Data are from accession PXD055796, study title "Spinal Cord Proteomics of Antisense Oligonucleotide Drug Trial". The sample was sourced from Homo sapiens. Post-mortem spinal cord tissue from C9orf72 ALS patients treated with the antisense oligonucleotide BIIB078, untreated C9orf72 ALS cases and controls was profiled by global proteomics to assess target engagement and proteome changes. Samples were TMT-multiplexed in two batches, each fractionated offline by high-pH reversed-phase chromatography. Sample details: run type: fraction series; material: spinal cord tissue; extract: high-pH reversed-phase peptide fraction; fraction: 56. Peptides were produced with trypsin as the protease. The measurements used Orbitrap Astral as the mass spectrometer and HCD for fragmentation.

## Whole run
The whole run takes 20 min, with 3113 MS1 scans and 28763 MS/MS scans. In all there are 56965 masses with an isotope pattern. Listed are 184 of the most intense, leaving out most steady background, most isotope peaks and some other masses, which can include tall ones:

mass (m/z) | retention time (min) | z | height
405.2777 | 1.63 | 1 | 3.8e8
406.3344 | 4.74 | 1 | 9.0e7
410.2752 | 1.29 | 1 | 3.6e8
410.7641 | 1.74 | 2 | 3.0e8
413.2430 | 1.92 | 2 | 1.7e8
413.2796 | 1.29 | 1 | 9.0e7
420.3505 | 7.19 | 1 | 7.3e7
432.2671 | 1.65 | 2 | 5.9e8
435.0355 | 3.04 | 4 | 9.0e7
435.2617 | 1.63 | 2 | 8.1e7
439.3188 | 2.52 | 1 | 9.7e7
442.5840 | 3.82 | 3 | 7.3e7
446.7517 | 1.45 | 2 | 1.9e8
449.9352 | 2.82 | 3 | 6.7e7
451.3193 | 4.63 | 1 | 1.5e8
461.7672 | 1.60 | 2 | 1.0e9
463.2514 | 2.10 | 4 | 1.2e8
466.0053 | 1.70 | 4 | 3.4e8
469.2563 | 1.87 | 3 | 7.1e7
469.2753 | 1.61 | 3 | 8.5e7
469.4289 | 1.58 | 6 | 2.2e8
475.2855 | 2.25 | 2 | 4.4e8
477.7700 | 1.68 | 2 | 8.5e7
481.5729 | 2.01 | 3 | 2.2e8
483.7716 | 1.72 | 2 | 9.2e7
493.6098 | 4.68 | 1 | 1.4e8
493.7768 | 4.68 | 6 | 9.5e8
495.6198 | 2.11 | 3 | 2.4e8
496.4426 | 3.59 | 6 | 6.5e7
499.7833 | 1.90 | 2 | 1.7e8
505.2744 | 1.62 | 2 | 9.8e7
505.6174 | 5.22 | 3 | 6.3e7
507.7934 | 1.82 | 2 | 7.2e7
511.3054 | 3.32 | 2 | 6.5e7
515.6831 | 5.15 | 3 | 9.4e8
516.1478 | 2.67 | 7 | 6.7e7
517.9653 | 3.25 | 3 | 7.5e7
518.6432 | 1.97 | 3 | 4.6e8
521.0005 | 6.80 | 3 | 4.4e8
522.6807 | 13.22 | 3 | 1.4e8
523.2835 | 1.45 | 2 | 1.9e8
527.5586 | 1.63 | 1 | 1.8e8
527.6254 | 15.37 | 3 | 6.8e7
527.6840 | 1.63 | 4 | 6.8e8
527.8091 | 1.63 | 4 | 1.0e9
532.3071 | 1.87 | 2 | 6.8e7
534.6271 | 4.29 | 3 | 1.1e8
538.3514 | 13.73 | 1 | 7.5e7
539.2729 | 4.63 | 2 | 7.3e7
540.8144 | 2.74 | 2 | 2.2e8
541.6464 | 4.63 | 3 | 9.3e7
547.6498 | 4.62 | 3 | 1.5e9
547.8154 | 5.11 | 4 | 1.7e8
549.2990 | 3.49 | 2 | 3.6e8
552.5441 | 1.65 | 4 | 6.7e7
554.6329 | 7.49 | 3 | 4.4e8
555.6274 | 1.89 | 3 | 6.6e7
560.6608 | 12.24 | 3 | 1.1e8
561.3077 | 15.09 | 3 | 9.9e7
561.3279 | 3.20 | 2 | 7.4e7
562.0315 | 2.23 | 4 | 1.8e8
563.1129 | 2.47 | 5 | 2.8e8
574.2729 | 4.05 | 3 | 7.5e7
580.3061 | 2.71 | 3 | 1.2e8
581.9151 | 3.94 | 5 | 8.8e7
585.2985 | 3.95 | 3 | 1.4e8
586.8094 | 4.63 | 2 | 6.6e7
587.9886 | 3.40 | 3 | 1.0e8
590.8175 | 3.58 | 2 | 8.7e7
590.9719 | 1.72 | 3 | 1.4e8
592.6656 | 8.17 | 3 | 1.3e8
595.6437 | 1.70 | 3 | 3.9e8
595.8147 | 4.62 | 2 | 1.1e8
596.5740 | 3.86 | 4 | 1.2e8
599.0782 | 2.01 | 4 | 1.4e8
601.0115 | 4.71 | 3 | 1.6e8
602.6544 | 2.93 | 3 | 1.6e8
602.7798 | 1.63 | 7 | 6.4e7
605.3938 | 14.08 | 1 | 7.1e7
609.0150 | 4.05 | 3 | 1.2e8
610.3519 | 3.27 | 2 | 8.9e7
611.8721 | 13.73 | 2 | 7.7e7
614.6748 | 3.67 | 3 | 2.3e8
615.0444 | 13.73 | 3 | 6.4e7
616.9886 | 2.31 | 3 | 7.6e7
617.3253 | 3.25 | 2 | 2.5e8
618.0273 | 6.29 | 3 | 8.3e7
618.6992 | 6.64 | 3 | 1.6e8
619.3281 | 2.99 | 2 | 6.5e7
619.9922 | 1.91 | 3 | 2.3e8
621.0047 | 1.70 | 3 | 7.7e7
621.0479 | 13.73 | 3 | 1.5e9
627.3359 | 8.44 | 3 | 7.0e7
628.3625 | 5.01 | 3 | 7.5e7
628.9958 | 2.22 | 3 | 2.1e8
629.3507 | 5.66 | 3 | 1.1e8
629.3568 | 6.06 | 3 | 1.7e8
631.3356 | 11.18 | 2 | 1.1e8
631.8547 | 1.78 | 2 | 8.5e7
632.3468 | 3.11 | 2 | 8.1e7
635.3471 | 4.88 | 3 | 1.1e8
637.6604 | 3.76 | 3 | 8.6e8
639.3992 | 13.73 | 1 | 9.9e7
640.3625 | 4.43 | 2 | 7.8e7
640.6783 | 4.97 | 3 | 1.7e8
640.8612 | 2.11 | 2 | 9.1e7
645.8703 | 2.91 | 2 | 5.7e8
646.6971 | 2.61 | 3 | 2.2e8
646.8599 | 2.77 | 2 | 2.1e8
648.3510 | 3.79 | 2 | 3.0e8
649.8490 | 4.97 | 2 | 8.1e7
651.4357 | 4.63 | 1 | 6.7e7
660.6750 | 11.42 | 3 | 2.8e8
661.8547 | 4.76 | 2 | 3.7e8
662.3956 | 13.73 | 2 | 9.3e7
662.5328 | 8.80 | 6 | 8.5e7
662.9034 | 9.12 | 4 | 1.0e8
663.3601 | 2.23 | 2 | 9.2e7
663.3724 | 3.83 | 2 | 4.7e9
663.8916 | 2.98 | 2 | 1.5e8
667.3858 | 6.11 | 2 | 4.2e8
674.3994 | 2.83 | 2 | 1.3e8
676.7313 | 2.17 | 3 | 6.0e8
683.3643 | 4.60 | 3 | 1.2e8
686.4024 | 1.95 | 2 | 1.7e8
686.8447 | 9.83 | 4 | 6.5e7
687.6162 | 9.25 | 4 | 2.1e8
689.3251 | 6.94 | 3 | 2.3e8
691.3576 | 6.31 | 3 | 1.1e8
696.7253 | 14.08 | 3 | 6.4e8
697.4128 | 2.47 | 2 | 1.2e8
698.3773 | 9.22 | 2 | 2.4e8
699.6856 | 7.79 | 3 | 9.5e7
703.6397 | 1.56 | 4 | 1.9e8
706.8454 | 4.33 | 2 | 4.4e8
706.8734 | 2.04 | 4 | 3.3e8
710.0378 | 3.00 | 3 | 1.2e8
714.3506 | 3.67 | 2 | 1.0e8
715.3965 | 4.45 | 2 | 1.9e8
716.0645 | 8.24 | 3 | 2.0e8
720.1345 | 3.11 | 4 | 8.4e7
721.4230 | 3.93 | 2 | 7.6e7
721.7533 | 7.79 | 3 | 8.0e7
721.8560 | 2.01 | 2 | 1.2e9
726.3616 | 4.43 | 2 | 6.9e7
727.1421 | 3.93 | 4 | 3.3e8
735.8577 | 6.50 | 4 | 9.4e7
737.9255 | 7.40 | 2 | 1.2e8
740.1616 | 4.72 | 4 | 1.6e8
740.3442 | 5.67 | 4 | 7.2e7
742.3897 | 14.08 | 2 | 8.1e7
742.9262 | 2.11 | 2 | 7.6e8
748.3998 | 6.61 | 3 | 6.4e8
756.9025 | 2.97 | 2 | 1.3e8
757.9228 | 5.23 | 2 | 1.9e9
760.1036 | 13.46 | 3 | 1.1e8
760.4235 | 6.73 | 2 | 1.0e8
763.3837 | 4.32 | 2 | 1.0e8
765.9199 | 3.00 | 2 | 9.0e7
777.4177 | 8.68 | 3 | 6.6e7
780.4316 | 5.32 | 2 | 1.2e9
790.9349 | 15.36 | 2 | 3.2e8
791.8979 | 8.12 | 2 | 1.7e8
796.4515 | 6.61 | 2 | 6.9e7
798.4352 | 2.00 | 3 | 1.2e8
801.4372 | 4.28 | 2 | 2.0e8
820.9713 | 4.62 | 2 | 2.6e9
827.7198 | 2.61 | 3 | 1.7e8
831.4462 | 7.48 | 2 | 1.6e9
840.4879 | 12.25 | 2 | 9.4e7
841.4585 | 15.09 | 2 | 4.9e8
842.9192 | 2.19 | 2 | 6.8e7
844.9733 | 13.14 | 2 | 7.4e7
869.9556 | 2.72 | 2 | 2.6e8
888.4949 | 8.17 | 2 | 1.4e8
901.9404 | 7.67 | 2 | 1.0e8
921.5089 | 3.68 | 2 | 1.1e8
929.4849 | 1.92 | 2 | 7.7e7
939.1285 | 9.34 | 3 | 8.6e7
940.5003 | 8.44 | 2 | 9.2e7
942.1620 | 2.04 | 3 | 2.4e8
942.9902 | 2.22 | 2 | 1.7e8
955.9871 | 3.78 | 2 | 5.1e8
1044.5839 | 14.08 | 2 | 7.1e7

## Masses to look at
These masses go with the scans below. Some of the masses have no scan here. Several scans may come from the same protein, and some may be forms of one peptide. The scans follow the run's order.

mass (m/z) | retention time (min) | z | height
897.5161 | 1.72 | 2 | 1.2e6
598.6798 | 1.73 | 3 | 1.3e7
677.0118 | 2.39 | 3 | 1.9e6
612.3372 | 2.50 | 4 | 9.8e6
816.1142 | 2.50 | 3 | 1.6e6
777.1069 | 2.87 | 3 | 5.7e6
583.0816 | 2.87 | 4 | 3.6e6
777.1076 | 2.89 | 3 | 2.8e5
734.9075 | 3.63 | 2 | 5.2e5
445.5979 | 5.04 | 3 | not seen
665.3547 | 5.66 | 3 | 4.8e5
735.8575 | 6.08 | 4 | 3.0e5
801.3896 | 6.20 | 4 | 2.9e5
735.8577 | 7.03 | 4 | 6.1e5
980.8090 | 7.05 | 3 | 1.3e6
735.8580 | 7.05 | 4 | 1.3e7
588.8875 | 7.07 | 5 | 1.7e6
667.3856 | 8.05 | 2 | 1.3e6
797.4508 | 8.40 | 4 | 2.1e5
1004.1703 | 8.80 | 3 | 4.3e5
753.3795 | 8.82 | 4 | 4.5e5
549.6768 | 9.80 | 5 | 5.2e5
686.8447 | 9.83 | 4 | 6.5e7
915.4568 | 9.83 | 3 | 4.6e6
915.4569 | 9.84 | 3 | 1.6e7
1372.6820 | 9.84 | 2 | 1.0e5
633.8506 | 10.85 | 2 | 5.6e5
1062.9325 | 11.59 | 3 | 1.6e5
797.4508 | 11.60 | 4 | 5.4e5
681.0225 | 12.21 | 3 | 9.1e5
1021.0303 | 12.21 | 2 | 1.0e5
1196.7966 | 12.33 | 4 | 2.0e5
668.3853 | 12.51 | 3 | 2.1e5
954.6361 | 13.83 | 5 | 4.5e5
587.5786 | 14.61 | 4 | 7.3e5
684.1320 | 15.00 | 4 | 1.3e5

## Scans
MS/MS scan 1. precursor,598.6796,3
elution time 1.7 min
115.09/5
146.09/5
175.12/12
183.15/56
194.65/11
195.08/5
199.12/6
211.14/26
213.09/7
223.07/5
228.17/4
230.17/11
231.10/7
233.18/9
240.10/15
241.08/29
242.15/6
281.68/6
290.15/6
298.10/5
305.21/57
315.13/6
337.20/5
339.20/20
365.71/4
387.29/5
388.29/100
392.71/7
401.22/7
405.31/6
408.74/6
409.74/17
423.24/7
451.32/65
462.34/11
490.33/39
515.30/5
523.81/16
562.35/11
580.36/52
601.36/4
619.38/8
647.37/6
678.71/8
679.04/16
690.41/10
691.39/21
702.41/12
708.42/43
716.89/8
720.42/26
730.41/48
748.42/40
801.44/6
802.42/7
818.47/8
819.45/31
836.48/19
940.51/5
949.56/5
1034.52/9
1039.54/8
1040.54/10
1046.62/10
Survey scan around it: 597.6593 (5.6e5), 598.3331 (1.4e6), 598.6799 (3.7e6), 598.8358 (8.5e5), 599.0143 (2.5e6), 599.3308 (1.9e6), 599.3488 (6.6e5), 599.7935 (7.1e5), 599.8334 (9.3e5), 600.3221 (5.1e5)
Identified fragments: 451.32 (y1), 580.36 (y2), 708.42 (y3), 836.48 (y4), 949.56 (y5), 1046.62 (y6), 523.81 (y6^2+), 748.42 (b4), 423.24 (b5^2+), 562.35 (y2-H2O), 281.68 (y2-H2O^2+), 690.41 (y3-H2O), 691.39 (y3-NH3), 818.47 (y4-H2O), 819.45 (y4-NH3), 409.74 (y4-H2O^2+), 515.30 (y6-NH3^2+), 241.08 (b2-H2O), 298.10 (b3-H2O), 730.41 (b4-H2O), 365.71 (b4-H2O^2+), 231.10 (a2), 720.42 (a4), 183.15 (int(PL-CO)), 211.14 (int(PL)), 242.15 (int(LQ)), 339.20 (int(PLQ)), 462.34 (int(GK(tmtpro)-CO)), 490.33 (int(GK(tmtpro))), 601.36 (int(EGK(tmtpro)-H2O)), 619.38 (int(EGK(tmtpro))), 305.21 (whole tag)
Best candidate: EEGK(tmtpro)PLQQEK(tmtpro), probability 99%
Protein: Neurofilament medium polypeptide (NEFM, P07197)

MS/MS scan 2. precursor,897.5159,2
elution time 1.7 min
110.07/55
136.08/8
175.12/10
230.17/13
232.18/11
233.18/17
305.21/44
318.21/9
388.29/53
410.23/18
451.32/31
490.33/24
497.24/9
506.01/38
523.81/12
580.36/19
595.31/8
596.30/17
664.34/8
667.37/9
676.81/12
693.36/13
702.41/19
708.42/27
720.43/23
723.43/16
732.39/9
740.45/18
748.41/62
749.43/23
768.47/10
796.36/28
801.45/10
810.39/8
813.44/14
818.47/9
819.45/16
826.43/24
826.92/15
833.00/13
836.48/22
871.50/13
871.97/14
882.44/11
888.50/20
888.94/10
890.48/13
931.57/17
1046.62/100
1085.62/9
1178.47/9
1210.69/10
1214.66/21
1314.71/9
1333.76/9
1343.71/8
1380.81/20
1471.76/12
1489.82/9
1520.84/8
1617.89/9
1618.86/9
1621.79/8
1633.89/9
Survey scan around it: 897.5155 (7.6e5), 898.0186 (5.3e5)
The same neutral mass as scan 1, in a different charge state and at about the same time. Shared peaks include scan 1's b4, y1, y2, y3, y4, y6 and y6^2+.
Identified fragments: 451.32 (y1), 580.36 (y2), 708.42 (y3), 836.48 (y4), 1046.62 (y6), 523.81 (y6^2+), 768.47 (y8^2+), 833.00 (y9^2+), 748.41 (b4), 1214.66 (b8), 1343.71 (b9), 818.47 (y4-H2O), 819.45 (y4-NH3), 888.50 (parent-H2O^2+), 596.30 (int(PLQQE)), 305.21 (whole tag)
Best candidate: EEGK(tmtpro)PLQQEK(tmtpro), probability 99%
Protein: Neurofilament medium polypeptide (NEFM, P07197)

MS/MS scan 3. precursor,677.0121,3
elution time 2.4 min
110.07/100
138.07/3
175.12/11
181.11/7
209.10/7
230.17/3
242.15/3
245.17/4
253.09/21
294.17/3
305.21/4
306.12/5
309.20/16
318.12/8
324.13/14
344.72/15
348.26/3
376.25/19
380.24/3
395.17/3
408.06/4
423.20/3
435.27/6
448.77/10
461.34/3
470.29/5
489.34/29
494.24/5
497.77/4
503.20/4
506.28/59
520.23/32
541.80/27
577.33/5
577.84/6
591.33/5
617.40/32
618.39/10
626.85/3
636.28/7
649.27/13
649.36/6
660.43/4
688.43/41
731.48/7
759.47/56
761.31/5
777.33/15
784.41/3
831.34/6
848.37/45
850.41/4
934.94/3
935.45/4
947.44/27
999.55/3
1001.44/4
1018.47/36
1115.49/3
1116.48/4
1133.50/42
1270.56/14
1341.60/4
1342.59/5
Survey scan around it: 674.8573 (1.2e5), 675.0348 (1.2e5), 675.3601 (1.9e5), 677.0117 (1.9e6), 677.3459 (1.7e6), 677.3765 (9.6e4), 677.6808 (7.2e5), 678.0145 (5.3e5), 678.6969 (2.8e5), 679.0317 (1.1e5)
Identified fragments: 175.12 (y1), 520.23 (y4), 649.27 (y5), 777.33 (y6), 848.37 (y7), 947.44 (y8), 1018.47 (y9), 1133.50 (y10), 1270.56 (y11), 1341.60 (y12), 376.25 (b1), 489.34 (b2), 617.40 (b3), 688.43 (b4), 759.47 (b5), 448.77 (b6^2+), 506.28 (b7^2+), 541.80 (b8^2+), 591.33 (b9^2+), 626.85 (b10^2+), 318.12 (y2-NH3), 503.20 (y4-NH3), 831.34 (y7-NH3), 1001.44 (y9-NH3), 1115.49 (y10-H2O), 1116.48 (y10-NH3), 497.77 (b7-NH3^2+), 348.26 (a1), 461.34 (a2), 660.43 (a4), 731.48 (a5), 181.11 (int(AH-CO)), 209.10 (int(AH)), 242.15 (int(IQ)), 253.09 (int(HD)), 324.13 (int(AHD)), 423.20 (int(HDAV)), 110.07 (Imm-H), 305.21 (whole tag), 1342.59 (y12 M+1)
Best candidate: (tmtpro)-AIQAAHDAVAQEGQC(cam)R, probability 99%
Protein: Ubiquitin carboxyl-terminal hydrolase isozyme L1 (UCHL1, P09936)

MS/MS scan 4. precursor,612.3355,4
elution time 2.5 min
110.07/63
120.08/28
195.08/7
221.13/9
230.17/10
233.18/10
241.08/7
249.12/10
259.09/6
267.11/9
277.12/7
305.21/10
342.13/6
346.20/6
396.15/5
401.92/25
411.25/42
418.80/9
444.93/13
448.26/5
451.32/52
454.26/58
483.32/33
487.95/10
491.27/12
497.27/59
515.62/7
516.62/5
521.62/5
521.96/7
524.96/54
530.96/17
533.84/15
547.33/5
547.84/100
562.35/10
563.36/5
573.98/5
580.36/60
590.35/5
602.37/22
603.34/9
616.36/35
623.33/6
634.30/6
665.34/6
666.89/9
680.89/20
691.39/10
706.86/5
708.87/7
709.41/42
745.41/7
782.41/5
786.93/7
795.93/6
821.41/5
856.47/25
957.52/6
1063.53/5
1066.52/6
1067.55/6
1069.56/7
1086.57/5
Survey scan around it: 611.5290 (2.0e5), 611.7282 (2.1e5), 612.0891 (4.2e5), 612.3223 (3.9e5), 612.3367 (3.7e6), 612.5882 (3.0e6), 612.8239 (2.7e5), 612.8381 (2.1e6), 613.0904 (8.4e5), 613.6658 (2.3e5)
Identified fragments: 451.32 (y1), 580.36 (y2), 709.41 (y3), 856.47 (y4), 957.52 (y5), 1086.57 (y6), 418.80 (b2^2+), 483.32 (b3^2+), 547.84 (b4^2+), 616.36 (b5^2+), 411.25 (b5^3+), 680.89 (b6^2+), 454.26 (b6^3+), 745.41 (b7^2+), 497.27 (b7^3+), 795.93 (b8^2+), 530.96 (b8^3+), 562.35 (y2-H2O), 691.39 (y3-H2O), 346.20 (y3-H2O^2+), 786.93 (b8-H2O^2+), 221.13 (int(TF-CO)), 241.08 (int(EE-H2O)), 249.12 (int(TF)), 259.09 (int(EE)), 267.11 (int(EH)), 277.12 (int(FE)), 396.15 (int(EEH)), 110.07 (Imm-H), 120.08 (Imm-F), 305.21 (whole tag)
Best candidate: (tmtpro)-K(tmtpro)VEEHEETFEEK(tmtpro), probability 99%
Protein: Neurofilament medium polypeptide (NEFM, P07197)

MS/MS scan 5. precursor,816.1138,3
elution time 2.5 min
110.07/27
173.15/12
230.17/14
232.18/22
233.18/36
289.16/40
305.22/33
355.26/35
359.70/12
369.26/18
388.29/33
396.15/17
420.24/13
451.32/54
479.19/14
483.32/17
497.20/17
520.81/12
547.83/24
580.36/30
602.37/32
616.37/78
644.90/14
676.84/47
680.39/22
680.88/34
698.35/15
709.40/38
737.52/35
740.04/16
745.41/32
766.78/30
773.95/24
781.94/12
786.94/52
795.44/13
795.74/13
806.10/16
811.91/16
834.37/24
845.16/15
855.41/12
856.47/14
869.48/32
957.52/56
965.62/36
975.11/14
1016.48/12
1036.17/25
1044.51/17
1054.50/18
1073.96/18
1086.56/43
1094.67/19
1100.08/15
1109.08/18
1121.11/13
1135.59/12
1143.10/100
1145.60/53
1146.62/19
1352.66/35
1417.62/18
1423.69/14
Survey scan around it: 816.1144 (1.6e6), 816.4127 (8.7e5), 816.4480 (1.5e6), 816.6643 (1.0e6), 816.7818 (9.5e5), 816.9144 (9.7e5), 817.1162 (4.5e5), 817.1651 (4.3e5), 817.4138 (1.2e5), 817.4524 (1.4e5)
The same neutral mass as scan 4, at another charge and at about the same time. Shared peaks include that scan's b6^2+, b7^2+, y1, y2, y3, y4, y5 and y6.
Identified fragments: 451.32 (y1), 580.36 (y2), 709.40 (y3), 856.47 (y4), 957.52 (y5), 1086.56 (y6), 1352.66 (y8), 676.84 (y8^2+), 855.41 (y11^2+), 737.52 (b1), 369.26 (b1^2+), 965.62 (b3), 483.32 (b3^2+), 1094.67 (b4), 547.83 (b4^2+), 616.37 (b5^2+), 680.88 (b6^2+), 745.41 (b7^2+), 869.48 (b9^2+), 786.94 (b8-H2O^2+), 396.15 (int(EEH)), 497.20 (int(HEET)), 110.07 (Imm-H), 305.22 (whole tag)
Best candidate: (tmtpro)-K(tmtpro)VEEHEETFEEK(tmtpro), probability 99%
Protein: Neurofilament medium polypeptide (NEFM, P07197)

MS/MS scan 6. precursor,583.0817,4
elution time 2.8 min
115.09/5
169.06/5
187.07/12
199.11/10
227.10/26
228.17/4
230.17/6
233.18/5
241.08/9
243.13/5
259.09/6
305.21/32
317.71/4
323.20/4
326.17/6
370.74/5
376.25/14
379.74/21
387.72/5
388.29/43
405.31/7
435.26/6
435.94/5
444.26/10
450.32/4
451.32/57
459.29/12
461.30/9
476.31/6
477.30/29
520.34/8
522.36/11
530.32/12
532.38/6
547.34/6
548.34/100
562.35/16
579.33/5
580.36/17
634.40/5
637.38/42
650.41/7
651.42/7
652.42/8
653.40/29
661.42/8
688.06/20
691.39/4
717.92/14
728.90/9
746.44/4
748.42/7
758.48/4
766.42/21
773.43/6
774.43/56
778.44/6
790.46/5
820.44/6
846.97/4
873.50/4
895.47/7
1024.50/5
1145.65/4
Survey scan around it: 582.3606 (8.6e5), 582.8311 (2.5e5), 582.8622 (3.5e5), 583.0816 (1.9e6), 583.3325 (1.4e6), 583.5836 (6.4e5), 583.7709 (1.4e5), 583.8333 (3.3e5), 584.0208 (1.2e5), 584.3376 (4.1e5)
Identified fragments: 451.32 (y1), 580.36 (y2), 637.38 (y3), 766.42 (y4), 895.47 (y5), 1024.50 (y6), 728.90 (y7^2+), 778.44 (y8^2+), 376.25 (b1), 477.30 (b2), 548.34 (b3), 774.43 (b5), 873.50 (b6), 653.40 (b7^2+), 717.92 (b8^2+), 846.97 (b10^2+), 562.35 (y2-H2O), 748.42 (y4-H2O), 459.29 (b2-H2O), 530.32 (b3-H2O), 520.34 (a3), 746.44 (a5), 169.06 (int(EG-H2O)), 187.07 (int(EG)), 199.11 (int(PE-CO)), 227.10 (int(PE)), 241.08 (int(EE-H2O)), 259.09 (int(EE)), 326.17 (int(PEV)), 532.38 (int(VK(tmtpro))), 661.42 (int(EVK(tmtpro))), 691.39 (int(K(tmtpro)EE)), 758.48 (int(PEVK(tmtpro))), 790.46 (int(EVK(tmtpro)E)), 820.44 (int(K(tmtpro)EEE)), 305.21 (whole tag)
Best candidate: (tmtpro)-ATAPEVK(tmtpro)EEEGEK(tmtpro), probability 99%
Protein: Neurofilament medium polypeptide (NEFM, P07197)

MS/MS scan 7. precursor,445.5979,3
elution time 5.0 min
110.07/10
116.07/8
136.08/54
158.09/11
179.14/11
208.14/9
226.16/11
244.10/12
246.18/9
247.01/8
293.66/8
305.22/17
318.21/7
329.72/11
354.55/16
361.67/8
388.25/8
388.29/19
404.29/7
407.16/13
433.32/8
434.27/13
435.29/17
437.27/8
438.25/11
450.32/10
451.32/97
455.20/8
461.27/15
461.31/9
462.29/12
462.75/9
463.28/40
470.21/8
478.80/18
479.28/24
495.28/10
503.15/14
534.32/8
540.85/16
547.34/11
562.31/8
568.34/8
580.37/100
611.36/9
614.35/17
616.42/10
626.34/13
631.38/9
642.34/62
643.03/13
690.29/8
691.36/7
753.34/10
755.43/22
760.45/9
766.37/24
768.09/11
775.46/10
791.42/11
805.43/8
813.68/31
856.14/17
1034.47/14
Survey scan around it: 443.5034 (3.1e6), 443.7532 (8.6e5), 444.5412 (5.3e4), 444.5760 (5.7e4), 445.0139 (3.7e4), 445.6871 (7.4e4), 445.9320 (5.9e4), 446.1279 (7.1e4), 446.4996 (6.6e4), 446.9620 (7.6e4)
Identified fragments: no ion series assigned
Best candidate: not identified

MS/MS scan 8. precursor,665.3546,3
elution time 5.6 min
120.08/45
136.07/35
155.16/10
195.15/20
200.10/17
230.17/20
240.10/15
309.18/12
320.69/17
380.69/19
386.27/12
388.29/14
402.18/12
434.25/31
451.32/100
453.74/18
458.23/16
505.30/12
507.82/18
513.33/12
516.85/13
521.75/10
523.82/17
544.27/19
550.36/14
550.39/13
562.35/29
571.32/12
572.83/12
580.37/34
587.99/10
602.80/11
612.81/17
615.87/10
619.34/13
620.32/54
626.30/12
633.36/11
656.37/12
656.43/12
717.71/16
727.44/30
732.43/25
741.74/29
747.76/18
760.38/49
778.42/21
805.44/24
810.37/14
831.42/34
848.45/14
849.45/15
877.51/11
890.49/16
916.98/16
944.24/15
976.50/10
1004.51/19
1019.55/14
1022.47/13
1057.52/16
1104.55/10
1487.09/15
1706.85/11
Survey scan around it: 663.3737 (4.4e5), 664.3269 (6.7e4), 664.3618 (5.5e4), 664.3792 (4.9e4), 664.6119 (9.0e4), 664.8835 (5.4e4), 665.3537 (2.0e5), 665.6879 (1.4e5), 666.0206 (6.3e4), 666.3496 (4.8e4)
Identified fragments: 451.32 (y1), 580.37 (y2), 727.44 (y3), 890.49 (y4), 434.25 (b1), 505.30 (b2), 620.32 (b3), 848.45 (b5), 976.50 (b6), 1104.55 (b7), 562.35 (y2-H2O), 760.38 (b4-NH3), 380.69 (b4-NH3^2+), 831.42 (b5-NH3), 544.27 (b7-NH3^2+), 200.10 (int(AQ)), 120.08 (Imm-F), 136.07 (Imm-Y)
Best candidate: (tmtpro)-EADR(cit)AQQYFEK(tmtpro), probability 90%
Protein: Formin-binding protein 1 (FNBP1, Q96RU3)

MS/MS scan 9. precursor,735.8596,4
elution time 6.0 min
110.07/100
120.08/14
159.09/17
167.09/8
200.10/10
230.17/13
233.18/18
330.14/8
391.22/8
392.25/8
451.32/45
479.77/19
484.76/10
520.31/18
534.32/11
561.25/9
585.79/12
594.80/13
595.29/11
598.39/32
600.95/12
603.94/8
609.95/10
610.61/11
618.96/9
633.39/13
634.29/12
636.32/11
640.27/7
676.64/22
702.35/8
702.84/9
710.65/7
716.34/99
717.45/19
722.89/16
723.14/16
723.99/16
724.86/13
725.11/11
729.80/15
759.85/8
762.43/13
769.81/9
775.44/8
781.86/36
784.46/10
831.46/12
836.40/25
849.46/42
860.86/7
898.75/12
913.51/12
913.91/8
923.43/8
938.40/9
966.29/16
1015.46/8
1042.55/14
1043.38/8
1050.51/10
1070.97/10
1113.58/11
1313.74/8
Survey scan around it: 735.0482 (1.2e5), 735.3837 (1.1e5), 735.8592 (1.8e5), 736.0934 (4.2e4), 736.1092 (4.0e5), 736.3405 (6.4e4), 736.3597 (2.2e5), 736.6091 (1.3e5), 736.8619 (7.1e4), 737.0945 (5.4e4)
Identified fragments: 451.32 (y1), 598.39 (y2), 784.46 (y3), 913.51 (y4), 1042.55 (y5), 1113.58 (y6), 392.25 (b1), 520.31 (b2), 633.39 (b3), 762.43 (b4), 849.46 (b5), 594.80 (b8^2+), 716.34 (b10^2+), 781.86 (b11^2+), 609.95 (b13^3+), 676.64 (b15^3+), 831.46 (b5-H2O), 484.76 (b6-H2O^2+), 585.79 (b8-H2O^2+), 200.10 (int(QA)), 110.07 (Imm-H), 120.08 (Imm-F), 159.09 (Imm-W)
Best candidate: (tmtpro)-SQLESHSDQN(deam)MHQAEEWFK(tmtpro), probability 80% or (tmtpro)-SQLESHSDQ(deam)NMHQAEEWFK(tmtpro), probability 15%
These differ only in where the modification sits.
Protein: Neurofilament medium polypeptide (NEFM, P07197)

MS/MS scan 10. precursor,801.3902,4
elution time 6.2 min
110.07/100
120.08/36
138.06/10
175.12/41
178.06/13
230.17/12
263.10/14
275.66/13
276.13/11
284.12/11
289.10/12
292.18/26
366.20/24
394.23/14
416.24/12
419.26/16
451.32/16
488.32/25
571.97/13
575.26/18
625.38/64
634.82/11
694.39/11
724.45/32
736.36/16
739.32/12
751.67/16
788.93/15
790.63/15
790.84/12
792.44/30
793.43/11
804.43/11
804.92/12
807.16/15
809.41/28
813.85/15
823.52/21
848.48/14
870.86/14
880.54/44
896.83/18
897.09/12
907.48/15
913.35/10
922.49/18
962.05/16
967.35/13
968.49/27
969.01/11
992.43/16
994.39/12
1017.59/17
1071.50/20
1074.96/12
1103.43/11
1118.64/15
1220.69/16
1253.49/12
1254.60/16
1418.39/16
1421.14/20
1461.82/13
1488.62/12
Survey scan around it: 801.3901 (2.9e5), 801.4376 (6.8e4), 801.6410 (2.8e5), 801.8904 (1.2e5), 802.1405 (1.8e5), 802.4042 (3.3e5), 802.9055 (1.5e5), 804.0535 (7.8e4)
Identified fragments: 175.12 (y1), 488.32 (y4), 625.38 (y5), 724.45 (y6), 823.52 (y7), 880.54 (y8), 1017.59 (y9), 1118.64 (y10), 1461.82 (y13), 788.93 (y14^2+), 571.97 (y15^3+), 1254.60 (y21^2+), 419.26 (b1), 694.39 (b3), 809.41 (b4), 1071.50 (b6), 1488.62 (b9), 870.86 (b11^2+), 263.10 (int(DF)), 276.13 (int(FQ)), 289.10 (int(C(cam)Q)), 110.07 (Imm-H), 120.08 (Imm-F)
Best candidate: (tmtpro)-NFQDFDC(cam)QEHDIETTHGVVHVTIR as its M+1 isotope, probability 99%
Protein: Protein NDRG3 (NDRG3, Q9UGV2)

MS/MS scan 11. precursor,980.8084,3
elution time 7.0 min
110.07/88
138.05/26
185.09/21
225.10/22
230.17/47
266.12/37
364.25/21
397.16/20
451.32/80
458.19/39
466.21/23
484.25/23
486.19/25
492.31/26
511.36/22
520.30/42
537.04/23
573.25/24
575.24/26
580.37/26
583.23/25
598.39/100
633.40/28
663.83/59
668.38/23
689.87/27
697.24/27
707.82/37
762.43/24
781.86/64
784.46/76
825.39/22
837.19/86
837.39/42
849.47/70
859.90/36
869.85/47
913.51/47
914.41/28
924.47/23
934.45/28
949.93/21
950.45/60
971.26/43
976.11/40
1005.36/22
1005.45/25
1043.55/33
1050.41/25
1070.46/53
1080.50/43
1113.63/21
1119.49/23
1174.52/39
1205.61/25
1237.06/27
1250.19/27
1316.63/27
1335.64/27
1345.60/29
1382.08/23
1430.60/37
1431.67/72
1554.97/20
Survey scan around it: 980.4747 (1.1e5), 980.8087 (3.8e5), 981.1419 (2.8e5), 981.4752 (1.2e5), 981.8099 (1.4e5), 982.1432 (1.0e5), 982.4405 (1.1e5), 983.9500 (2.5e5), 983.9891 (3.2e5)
Identified fragments: 451.32 (y1), 598.39 (y2), 784.46 (y3), 913.51 (y4), 689.87 (y8^2+), 934.45 (y12^2+), 520.30 (b2), 633.40 (b3), 762.43 (b4), 849.47 (b5), 1316.63 (b9), 1431.67 (b10), 781.86 (b11^2+), 914.41 (b13^2+), 949.93 (b14^2+), 707.82 (b10-NH3^2+), 1005.45 (b15-H2O^2+), 1070.46 (b16-NH3^2+), 1237.06 (b18-NH3^2+), 364.25 (a1), 492.31 (a2), 225.10 (int(SH)), 266.12 (int(HQ)), 397.16 (int(MHQ)), 466.21 (int(HQAE)), 110.07 (Imm-H)
Best candidate: (tmtpro)-SQLESHSDQN(deam)MHQAEEWFK(tmtpro), probability 85% or (tmtpro)-SQLESHSDQ(deam)NMHQAEEWFK(tmtpro), probability 5%
These differ only in where the modification sits.
Protein: Neurofilament medium polypeptide (NEFM, P07197)

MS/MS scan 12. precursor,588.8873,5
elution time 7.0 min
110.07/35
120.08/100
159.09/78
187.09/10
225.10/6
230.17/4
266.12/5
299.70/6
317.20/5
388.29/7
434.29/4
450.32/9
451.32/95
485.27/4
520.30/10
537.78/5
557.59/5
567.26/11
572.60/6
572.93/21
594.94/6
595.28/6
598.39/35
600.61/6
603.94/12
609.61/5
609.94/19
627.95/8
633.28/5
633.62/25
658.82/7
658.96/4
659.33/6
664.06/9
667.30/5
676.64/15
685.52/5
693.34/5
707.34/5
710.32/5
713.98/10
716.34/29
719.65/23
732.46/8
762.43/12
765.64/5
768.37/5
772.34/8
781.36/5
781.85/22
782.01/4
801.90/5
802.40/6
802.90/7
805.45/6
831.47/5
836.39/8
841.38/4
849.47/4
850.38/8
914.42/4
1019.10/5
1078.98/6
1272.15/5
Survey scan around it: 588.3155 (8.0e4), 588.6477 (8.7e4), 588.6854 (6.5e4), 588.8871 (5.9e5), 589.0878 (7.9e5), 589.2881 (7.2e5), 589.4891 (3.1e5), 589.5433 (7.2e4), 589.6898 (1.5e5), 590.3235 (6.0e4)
The same neutral mass as scan 11, in a different charge state and at about the same time. Shared peaks include that scan's b2, b4, b5, b11^2+, b13^2+, y1 and y2.
Identified fragments: 451.32 (y1), 598.39 (y2), 299.70 (y2^2+), 520.30 (b2), 762.43 (b4), 849.47 (b5), 658.82 (b9^2+), 716.34 (b10^2+), 781.85 (b11^2+), 850.38 (b12^2+), 567.26 (b12^3+), 914.42 (b13^2+), 609.94 (b13^3+), 633.62 (b14^3+), 676.64 (b15^3+), 1078.98 (b16^2+), 719.65 (b16^3+), 434.29 (y1-NH3), 707.34 (b10-H2O^2+), 841.38 (b12-H2O^2+), 225.10 (int(SH)), 266.12 (int(HQ)), 110.07 (Imm-H), 120.08 (Imm-F), 159.09 (Imm-W)
Best candidate: (tmtpro)-SQLESHSDQN(deam)MHQAEEWFK(tmtpro), probability 80% or none of these, probability 20%
Protein: Neurofilament medium polypeptide (NEFM, P07197), if the peptide is right

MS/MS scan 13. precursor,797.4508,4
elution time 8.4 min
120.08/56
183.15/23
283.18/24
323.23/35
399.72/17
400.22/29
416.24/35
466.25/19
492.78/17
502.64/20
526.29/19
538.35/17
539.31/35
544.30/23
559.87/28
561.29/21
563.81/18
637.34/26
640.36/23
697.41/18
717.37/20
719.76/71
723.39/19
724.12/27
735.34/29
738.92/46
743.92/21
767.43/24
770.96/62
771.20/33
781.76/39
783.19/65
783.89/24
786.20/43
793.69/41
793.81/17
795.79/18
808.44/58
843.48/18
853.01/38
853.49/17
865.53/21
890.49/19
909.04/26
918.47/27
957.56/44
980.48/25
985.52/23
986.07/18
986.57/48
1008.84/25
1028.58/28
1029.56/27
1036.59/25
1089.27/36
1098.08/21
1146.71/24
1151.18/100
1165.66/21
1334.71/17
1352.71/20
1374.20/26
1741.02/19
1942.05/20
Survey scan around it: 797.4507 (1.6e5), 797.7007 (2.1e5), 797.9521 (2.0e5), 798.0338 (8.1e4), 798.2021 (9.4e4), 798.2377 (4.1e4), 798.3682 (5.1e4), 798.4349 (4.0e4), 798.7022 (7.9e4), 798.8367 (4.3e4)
Identified fragments: 538.35 (y2), 1146.71 (y8), 770.96 (y11^2+), 909.04 (y13^2+), 957.56 (y14^2+), 986.07 (y15^2+), 1036.59 (y16^2+), 539.31 (b2), 640.36 (b3), 843.48 (y12-H2O^2+), 1352.71 (b11-H2O), 1165.66 (b19-H2O^2+), 120.08 (Imm-F)
Best candidate: (tmtpro)-FSTFAGSITGPLYTHRPPITISSK(tmtpro), probability 90%
Protein: Neurofilament medium polypeptide (NEFM, P07197)

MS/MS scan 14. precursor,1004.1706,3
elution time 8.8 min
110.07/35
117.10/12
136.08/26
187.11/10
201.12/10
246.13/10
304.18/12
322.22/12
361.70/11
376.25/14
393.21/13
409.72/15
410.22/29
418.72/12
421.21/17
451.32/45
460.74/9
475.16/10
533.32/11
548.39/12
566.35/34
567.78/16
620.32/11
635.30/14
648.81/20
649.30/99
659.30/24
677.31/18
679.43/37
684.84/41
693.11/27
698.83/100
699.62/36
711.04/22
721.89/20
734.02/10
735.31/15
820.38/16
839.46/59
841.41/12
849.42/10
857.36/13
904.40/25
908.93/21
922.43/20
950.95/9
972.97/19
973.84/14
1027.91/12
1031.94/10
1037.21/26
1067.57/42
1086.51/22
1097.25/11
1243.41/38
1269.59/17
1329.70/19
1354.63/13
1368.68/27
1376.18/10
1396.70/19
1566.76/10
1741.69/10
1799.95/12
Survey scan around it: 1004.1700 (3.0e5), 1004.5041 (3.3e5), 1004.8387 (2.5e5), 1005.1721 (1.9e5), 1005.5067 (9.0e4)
Identified fragments: 451.32 (y1), 566.35 (y2), 679.43 (y3), 839.46 (y4), 1067.57 (y6), 1329.70 (y8), 410.22 (b4^2+), 567.78 (b7^2+), 649.30 (b8^2+), 698.83 (b9^2+), 841.41 (b12^2+), 1086.51 (b16^2+), 677.31 (int(PTSYVE)), 136.08 (Imm-Y)
Best candidate: (tmtpro)-RNEDEEGYVPTSYVEVC(cam)LDK(tmtpro), probability 99%
Protein: Formin-binding protein 1 (FNBP1, Q96RU3)

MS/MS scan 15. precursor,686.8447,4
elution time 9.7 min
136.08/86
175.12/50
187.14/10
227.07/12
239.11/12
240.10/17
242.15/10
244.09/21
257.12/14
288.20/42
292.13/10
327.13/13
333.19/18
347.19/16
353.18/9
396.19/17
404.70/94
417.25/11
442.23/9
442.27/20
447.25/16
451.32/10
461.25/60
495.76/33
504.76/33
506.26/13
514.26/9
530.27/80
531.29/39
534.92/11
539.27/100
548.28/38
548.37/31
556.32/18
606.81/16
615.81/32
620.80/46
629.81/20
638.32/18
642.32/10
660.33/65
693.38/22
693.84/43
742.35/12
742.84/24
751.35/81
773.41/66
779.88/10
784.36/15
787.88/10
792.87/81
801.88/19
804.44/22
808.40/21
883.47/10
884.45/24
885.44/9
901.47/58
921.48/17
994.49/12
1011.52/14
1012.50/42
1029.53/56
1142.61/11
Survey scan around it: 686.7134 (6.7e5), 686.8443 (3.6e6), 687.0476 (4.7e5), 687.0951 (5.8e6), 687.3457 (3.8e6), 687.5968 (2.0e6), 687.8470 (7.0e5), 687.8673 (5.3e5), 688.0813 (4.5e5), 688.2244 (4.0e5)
Identified fragments: 175.12 (y1), 288.20 (y2), 417.25 (y3), 531.29 (y4), 660.33 (y5), 773.41 (y6), 901.47 (y7), 1029.53 (y8), 1142.61 (y9), 442.27 (b1), 556.32 (b2), 693.38 (b3), 347.19 (b3^2+), 808.40 (b4), 404.70 (b4^2+), 921.48 (b5), 461.25 (b5^2+), 504.76 (b6^2+), 548.28 (b7^2+), 629.81 (b8^2+), 693.84 (b9^2+), 751.35 (b10^2+), 801.88 (b11^2+), 534.92 (b11^3+), 514.26 (y4-NH3), 642.32 (y5-H2O), 883.47 (y7-H2O), 884.45 (y7-NH3), 442.23 (y7-H2O^2+), 1011.52 (y8-H2O), 1012.50 (y8-NH3), 506.26 (y8-H2O^2+), 396.19 (b4-NH3^2+), 495.76 (b6-H2O^2+), 539.27 (b7-H2O^2+), 620.80 (b8-H2O^2+), 742.35 (b10-H2O^2+), 742.84 (b10-NH3^2+), 792.87 (b11-H2O^2+), 242.15 (int(IQ)), 244.09 (int(QD)), 257.12 (int(QQ)), 292.13 (int(YQ)), 136.08 (Imm-Y)
Best candidate: (tmtpro)-HNHDLSSYQDTIQQLENELR, probability 99%
Protein: Neurofilament medium polypeptide (NEFM, P07197)

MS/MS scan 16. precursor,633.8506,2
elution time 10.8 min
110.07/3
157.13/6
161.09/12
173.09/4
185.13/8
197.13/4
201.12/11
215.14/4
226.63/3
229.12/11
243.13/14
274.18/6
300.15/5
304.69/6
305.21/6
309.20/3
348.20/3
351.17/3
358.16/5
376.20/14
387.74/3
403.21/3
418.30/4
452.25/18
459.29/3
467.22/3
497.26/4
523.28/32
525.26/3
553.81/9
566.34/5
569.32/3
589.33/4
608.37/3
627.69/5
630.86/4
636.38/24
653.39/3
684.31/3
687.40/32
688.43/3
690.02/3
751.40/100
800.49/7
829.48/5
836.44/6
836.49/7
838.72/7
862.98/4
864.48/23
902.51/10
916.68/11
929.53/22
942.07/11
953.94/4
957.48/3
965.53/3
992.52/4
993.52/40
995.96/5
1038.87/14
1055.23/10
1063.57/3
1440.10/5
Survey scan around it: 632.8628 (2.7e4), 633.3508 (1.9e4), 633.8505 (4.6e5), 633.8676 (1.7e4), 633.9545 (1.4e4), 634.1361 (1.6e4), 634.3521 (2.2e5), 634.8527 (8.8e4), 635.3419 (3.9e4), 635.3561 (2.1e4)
Identified fragments: 161.09 (y2), 274.18 (y3), 403.21 (y4), 452.25 (b1), 523.28 (b2), 751.40 (b4), 864.48 (b5), 993.52 (b6), 459.29 (b2-CH4SO), 687.40 (b4-CH4SO), 800.49 (b5-CH4SO), 608.37 (a3), 965.53 (a6), 157.13 (int(AL-CO)), 185.13 (int(AL)), 201.12 (int(LD-CO)), 229.12 (int(LD)), 243.13 (int(IE)), 300.15 (int(ALD)), 358.16 (int(DIE)), 305.21 (whole tag)
Best candidate: (tmtpro)-M(ox)ALDIEIAA, probability 99%
Protein: Neurofilament medium polypeptide (NEFM, P07197) (or a close relative)

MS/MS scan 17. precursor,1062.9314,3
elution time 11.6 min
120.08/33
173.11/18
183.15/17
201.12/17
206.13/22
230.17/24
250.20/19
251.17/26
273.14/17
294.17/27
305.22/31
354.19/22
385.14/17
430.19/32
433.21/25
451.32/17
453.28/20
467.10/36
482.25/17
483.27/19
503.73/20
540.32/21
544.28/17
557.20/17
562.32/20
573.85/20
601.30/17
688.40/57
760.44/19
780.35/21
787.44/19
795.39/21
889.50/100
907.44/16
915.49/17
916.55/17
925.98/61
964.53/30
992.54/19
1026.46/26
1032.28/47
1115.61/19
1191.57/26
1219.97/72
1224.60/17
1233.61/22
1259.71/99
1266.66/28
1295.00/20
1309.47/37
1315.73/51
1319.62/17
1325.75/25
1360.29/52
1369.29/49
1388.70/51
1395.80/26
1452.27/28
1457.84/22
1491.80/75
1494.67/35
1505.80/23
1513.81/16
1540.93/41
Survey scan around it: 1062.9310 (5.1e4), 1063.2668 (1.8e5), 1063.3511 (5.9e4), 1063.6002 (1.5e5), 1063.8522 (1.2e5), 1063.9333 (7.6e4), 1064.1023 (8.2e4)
Identified fragments: 451.32 (y1), 573.85 (y8^2+), 1540.93 (y11), 787.44 (b4), 915.49 (b6), 1115.61 (b8), 1315.73 (y22-H2O^2+), 120.08 (Imm-F), 305.22 (whole tag)
Best candidate: (tmtpro)-FSTFAGSITGPLYTHRPPITISSK(tmtpro), probability 90%
Protein: Neurofilament medium polypeptide (NEFM, P07197)

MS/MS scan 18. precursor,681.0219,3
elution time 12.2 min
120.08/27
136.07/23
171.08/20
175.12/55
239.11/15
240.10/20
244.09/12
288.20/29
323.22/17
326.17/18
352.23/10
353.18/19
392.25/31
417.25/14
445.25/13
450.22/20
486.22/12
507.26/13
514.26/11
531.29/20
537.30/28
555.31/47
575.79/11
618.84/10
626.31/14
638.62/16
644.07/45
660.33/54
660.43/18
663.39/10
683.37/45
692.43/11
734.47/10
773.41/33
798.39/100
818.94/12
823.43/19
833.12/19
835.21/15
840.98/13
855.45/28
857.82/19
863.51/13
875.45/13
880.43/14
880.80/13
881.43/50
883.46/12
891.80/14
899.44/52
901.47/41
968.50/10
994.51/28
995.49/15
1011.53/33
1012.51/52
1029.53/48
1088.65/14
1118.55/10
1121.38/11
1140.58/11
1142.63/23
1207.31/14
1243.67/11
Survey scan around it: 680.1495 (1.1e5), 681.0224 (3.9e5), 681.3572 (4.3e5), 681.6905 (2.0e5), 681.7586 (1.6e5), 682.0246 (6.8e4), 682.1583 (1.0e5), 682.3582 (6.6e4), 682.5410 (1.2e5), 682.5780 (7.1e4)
Compared with scan 15, the neutral mass is about 703.31 Da lighter. The peaks in common include scan 15's y2, y3, y4, y5, y6, y7, y8 and y9.
Identified fragments: 175.12 (y1), 288.20 (y2), 417.25 (y3), 531.29 (y4), 660.33 (y5), 773.41 (y6), 901.47 (y7), 1029.53 (y8), 1142.63 (y9), 1243.67 (y10), 392.25 (b1), 555.31 (b2), 683.37 (b3), 798.39 (b4), 899.44 (b5), 1012.51 (b6), 1140.58 (b7), 514.26 (y4-NH3), 883.46 (y7-H2O), 1011.53 (y8-H2O), 537.30 (b2-H2O), 881.43 (b5-H2O), 994.51 (b6-H2O), 995.49 (b6-NH3), 244.09 (int(QD)), 486.22 (int(LENE)), 136.07 (Imm-Y)
Best candidate: (tmtpro)-SYQDTIQQLENELR, probability 99%
Protein: Neurofilament medium polypeptide (NEFM, P07197)

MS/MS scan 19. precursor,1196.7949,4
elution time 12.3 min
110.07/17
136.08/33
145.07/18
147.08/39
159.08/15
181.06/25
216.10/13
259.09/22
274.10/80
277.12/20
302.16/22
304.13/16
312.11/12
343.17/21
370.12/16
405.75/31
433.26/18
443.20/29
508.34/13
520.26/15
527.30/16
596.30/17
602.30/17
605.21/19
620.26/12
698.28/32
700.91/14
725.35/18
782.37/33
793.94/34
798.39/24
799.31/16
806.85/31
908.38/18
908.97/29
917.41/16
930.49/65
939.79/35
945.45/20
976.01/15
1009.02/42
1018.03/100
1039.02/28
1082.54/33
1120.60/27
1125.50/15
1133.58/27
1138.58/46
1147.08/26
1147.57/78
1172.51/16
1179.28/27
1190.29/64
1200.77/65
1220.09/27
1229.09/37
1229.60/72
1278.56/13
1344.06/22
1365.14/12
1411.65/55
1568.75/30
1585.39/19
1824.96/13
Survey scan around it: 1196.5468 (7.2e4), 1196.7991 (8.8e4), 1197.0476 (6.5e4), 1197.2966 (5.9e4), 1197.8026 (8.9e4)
Identified fragments: 147.08 (y1), 700.91 (b10^2+), 793.94 (b12^2+), 908.97 (b14^2+), 1018.03 (b16^2+), 1082.54 (b17^2+), 1147.08 (b18^2+), 1365.14 (b22^2+), 1278.56 (y12-CH4SO), 1009.02 (b16-H2O^2+), 1220.09 (b19-NH3^2+), 274.10 (int(SAD)), 110.07 (Imm-H), 136.08 (Imm-Y), 1147.57 (b18^2+ M+1)
Best candidate: (tmtpro)-SFRPLLGLPDADDDAFEEYSADVEEEEPEADHPQM(ox)GVSQQ as its M+1 isotope, probability 30% or (tmtpro)-SFRPLLGLPDADDDAFEEYSADVEEEEPEADHP(ox)QMGVSQQ as its M+1 isotope, probability 10% or (tmtpro)-SFRPLLGLPDADDDAFEEYSADVEEEEP(ox)EADHPQMGVSQQ as its M+1 isotope, probability 10% or none of these, probability 50%
These differ only in where the modification sits.
Protein: Maturin (MTURN, Q8N3F0), if the peptide is right

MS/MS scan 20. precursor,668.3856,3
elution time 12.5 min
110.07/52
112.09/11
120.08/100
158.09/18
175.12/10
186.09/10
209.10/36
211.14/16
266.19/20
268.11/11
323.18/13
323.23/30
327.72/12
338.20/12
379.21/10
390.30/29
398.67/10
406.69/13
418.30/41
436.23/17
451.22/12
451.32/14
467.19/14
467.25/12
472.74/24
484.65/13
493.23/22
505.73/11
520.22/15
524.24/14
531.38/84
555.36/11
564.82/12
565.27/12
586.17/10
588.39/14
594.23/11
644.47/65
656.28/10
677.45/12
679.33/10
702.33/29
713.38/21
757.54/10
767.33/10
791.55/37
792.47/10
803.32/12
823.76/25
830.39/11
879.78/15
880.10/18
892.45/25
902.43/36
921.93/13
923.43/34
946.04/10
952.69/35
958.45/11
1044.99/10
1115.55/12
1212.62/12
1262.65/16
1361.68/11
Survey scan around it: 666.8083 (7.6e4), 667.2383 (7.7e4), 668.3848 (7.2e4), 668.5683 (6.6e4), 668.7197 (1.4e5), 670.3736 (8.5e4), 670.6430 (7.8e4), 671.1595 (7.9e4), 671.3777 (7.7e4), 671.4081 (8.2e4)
Identified fragments: 175.12 (y1), 436.23 (y3), 565.27 (y4), 702.33 (y5), 830.39 (y6), 451.22 (y7^2+), 1115.55 (y9), 1212.62 (y10), 418.30 (b1), 531.38 (b2), 644.47 (b3), 791.55 (b4), 158.09 (y1-NH3), 406.69 (y6-H2O^2+), 493.23 (y8-NH3^2+), 390.30 (a1), 211.14 (int(PL)), 110.07 (Imm-H), 112.09 (Imm-R-NH3), 120.08 (Imm-F)
Best candidate: (tmtpro)-LLLFPLTAQHENFR, probability 99%
Protein: Ubiquitin carboxyl-terminal hydrolase isozyme L1 (UCHL1, P09936)

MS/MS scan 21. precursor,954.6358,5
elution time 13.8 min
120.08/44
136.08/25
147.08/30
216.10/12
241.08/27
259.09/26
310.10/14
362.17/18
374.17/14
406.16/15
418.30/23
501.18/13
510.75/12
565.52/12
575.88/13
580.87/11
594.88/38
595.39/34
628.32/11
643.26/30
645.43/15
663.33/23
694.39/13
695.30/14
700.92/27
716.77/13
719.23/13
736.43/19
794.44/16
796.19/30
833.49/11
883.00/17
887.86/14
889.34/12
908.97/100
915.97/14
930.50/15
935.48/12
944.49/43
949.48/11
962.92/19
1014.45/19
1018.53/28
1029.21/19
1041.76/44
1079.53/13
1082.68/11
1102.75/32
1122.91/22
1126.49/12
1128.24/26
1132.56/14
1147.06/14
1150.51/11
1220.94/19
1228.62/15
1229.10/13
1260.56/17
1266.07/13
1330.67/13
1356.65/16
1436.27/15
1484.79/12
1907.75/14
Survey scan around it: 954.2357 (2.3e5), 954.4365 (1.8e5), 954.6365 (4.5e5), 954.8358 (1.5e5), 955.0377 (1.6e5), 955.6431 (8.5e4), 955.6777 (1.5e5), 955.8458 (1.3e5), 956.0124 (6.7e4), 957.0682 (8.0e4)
Identified fragments: 147.08 (y1), 362.17 (y3), 1126.49 (y10), 594.88 (b8^2+), 700.92 (b10^2+), 736.43 (b11^2+), 908.97 (b14^2+), 944.49 (b15^2+), 1147.06 (b18^2+), 935.48 (b15-H2O^2+), 1356.65 (b22-NH3^2+), 406.16 (int(FEE)), 120.08 (Imm-F), 136.08 (Imm-Y)
Best candidate: (tmtpro)-SFRPLLGLPDADDDAFEEYSADVEEEEPEADHPQMGVSQQ as its M+2 isotope, probability 90%
Protein: Maturin (MTURN, Q8N3F0)

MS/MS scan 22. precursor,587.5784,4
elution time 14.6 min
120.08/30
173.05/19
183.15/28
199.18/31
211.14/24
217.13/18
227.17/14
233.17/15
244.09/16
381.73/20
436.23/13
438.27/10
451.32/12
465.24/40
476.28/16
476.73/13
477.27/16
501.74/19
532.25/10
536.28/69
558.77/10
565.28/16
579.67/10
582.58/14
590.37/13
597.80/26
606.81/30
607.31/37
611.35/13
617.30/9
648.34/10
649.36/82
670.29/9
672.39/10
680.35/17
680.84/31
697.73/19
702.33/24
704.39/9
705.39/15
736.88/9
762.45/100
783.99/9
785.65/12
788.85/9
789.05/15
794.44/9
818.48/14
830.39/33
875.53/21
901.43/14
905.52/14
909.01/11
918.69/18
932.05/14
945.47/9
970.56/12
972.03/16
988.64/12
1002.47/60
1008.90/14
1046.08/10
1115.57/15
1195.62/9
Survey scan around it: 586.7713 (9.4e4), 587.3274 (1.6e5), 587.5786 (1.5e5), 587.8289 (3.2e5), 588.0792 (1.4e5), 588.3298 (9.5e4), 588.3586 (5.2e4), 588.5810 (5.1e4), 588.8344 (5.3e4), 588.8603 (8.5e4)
Against scan 20, the neutral mass is about 344.15 Da heavier. Recurring here: scan 20's y3, y4, y5, y6 and y9. Moved by the same mass: that scan's b1 to 762.45 (b4 here), b2 to 875.53 (b5 here), b3 to 988.64 (b6 here).
Identified fragments: 436.23 (y3), 565.28 (y4), 702.33 (y5), 830.39 (y6), 901.43 (y7), 1002.47 (y8), 501.74 (y8^2+), 1115.57 (y9), 606.81 (y10^2+), 680.35 (y11^2+), 736.88 (y12^2+), 465.24 (b1), 536.28 (b2), 649.36 (b3), 762.45 (b4), 875.53 (b5), 988.64 (b6), 597.80 (y10-H2O^2+), 183.15 (int(PL-CO)), 199.18 (int(LL-CO)), 211.14 (int(PL)), 227.17 (int(LL)), 244.09 (int(EN)), 648.34 (int(PLTAQH)), 120.08 (Imm-F), 607.31 (y10^2+ M+1)
Best candidate: (tmtpro)-C(cam)ALLLLFPLTAQHENFR, probability 99%
Protein: Ubiquitin carboxyl-terminal hydrolase isozyme L1 (UCHL1, P09936)

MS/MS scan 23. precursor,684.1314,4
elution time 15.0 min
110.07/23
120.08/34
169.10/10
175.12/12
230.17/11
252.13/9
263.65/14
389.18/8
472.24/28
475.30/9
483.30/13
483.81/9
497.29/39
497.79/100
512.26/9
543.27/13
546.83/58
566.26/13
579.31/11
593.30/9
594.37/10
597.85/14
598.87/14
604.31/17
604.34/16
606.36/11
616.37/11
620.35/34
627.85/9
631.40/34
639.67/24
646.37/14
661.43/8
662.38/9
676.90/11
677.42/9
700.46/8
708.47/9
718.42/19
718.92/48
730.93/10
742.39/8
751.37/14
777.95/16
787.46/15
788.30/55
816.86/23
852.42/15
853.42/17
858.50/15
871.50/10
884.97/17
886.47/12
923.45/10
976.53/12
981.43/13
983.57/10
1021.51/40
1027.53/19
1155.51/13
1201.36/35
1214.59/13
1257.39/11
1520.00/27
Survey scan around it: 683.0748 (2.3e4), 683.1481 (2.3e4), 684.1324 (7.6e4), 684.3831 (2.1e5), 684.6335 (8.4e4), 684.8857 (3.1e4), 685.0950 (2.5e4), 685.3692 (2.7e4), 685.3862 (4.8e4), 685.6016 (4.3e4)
Identified fragments: 175.12 (y1), 604.31 (y5), 751.37 (y6), 852.42 (y7), 923.45 (y8), 631.40 (b3), 497.29 (b6^2+), 546.83 (b7^2+), 620.35 (b8^2+), 676.90 (b9^2+), 718.42 (b10-H2O^2+), 983.57 (b15-NH3^2+), 110.07 (Imm-H), 120.08 (Imm-F), 853.42 (y7 M+1)
Best candidate: (tmtpro)-LVNPQHVFLTFLPATFSDVQR, probability 99%
Protein: KICSTOR complex protein SZT2 (SZT2, Q5T011)

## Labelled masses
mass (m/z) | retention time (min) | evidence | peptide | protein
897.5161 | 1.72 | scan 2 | EEGK(tmtpro)PLQQEK(tmtpro) | NEFM
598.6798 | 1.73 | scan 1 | EEGK(tmtpro)PLQQEK(tmtpro) | NEFM
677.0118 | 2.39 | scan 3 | (tmtpro)-AIQAAHDAVAQEGQC(cam)R | UCHL1
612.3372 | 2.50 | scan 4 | (tmtpro)-K(tmtpro)VEEHEETFEEK(tmtpro) | NEFM
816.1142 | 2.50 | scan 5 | (tmtpro)-K(tmtpro)VEEHEETFEEK(tmtpro) | NEFM
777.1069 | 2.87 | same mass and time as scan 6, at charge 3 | (tmtpro)-ATAPEVK(tmtpro)EEEGEK(tmtpro) | NEFM
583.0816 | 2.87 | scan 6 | (tmtpro)-ATAPEVK(tmtpro)EEEGEK(tmtpro) | NEFM
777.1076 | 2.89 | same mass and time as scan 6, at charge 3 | (tmtpro)-ATAPEVK(tmtpro)EEEGEK(tmtpro) | NEFM
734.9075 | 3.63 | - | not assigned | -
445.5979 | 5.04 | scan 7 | not assigned | -
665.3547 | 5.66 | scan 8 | (tmtpro)-EADR(cit)AQQYFEK(tmtpro) | FNBP1
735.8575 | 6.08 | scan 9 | (tmtpro)-SQLESHSDQN(deam)MHQAEEWFK(tmtpro) (site uncertain) | NEFM
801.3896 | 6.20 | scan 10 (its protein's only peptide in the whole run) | (tmtpro)-NFQDFDC(cam)QEHDIETTHGVVHVTIR as its M+1 isotope | NDRG3 (rests on one peptide)
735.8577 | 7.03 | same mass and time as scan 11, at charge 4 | (tmtpro)-SQLESHSDQN(deam)MHQAEEWFK(tmtpro) (site uncertain) | NEFM
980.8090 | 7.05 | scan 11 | (tmtpro)-SQLESHSDQN(deam)MHQAEEWFK(tmtpro) (site uncertain) | NEFM
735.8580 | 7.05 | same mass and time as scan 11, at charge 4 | (tmtpro)-SQLESHSDQN(deam)MHQAEEWFK(tmtpro) (site uncertain) | NEFM
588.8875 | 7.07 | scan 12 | (tmtpro)-SQLESHSDQN(deam)MHQAEEWFK(tmtpro) (uncertain) | NEFM, if the peptide is right
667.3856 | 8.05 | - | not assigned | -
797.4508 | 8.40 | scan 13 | (tmtpro)-FSTFAGSITGPLYTHRPPITISSK(tmtpro) | NEFM
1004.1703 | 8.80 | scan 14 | (tmtpro)-RNEDEEGYVPTSYVEVC(cam)LDK(tmtpro) | FNBP1
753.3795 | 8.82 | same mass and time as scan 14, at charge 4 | (tmtpro)-RNEDEEGYVPTSYVEVC(cam)LDK(tmtpro) | FNBP1
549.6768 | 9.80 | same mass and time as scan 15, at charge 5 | (tmtpro)-HNHDLSSYQDTIQQLENELR | NEFM
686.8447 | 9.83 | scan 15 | (tmtpro)-HNHDLSSYQDTIQQLENELR | NEFM
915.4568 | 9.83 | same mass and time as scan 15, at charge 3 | (tmtpro)-HNHDLSSYQDTIQQLENELR | NEFM
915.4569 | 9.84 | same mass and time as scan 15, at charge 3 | (tmtpro)-HNHDLSSYQDTIQQLENELR | NEFM
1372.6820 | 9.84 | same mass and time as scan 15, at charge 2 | (tmtpro)-HNHDLSSYQDTIQQLENELR | NEFM
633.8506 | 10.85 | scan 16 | (tmtpro)-M(ox)ALDIEIAA | NEFM (or a close relative)
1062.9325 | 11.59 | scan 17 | (tmtpro)-FSTFAGSITGPLYTHRPPITISSK(tmtpro) | NEFM
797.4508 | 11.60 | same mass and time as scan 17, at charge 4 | (tmtpro)-FSTFAGSITGPLYTHRPPITISSK(tmtpro) | NEFM
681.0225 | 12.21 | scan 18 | (tmtpro)-SYQDTIQQLENELR | NEFM
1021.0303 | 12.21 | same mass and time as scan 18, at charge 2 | (tmtpro)-SYQDTIQQLENELR | NEFM
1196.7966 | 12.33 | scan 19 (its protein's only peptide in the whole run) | (tmtpro)-SFRPLLGLPDADDDAFEEYSADVEEEEPEADHPQM(ox)GVSQQ as its M+1 isotope (only a guess) | MTURN, if the peptide is right (rests on one peptide)
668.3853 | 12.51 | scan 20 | (tmtpro)-LLLFPLTAQHENFR | UCHL1
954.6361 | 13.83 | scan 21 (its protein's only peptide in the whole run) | (tmtpro)-SFRPLLGLPDADDDAFEEYSADVEEEEPEADHPQMGVSQQ as its M+2 isotope | MTURN (rests on one peptide)
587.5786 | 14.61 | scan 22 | (tmtpro)-C(cam)ALLLLFPLTAQHENFR | UCHL1
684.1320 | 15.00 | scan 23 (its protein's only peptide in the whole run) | (tmtpro)-LVNPQHVFLTFLPATFSDVQR | SZT2 (rests on one peptide)

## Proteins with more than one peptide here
- Scans 1, 2, 4, 5, 6, 9, 11, 13, 15, 16, 17 and 18: 8 peptides of Neurofilament medium polypeptide (NEFM, P07197). These scans cover residues 275-293, 352-371, 392-400, 412-435, 515-527, 763-772 and 882-893 of its 916 residues. 1 of the peptides could also come from a close relative. Scan 12 may belong here too.
- Scans 3, 20 and 22: 3 peptides of Ubiquitin carboxyl-terminal hydrolase isozyme L1 (UCHL1, P09936). These scans cover residues 47-63 and 138-153 of its 223 residues.
- Scans 8 and 14: 2 peptides of Formin-binding protein 1 (FNBP1, Q96RU3). These scans cover residues 147-157 and 593-612 of its 617 residues.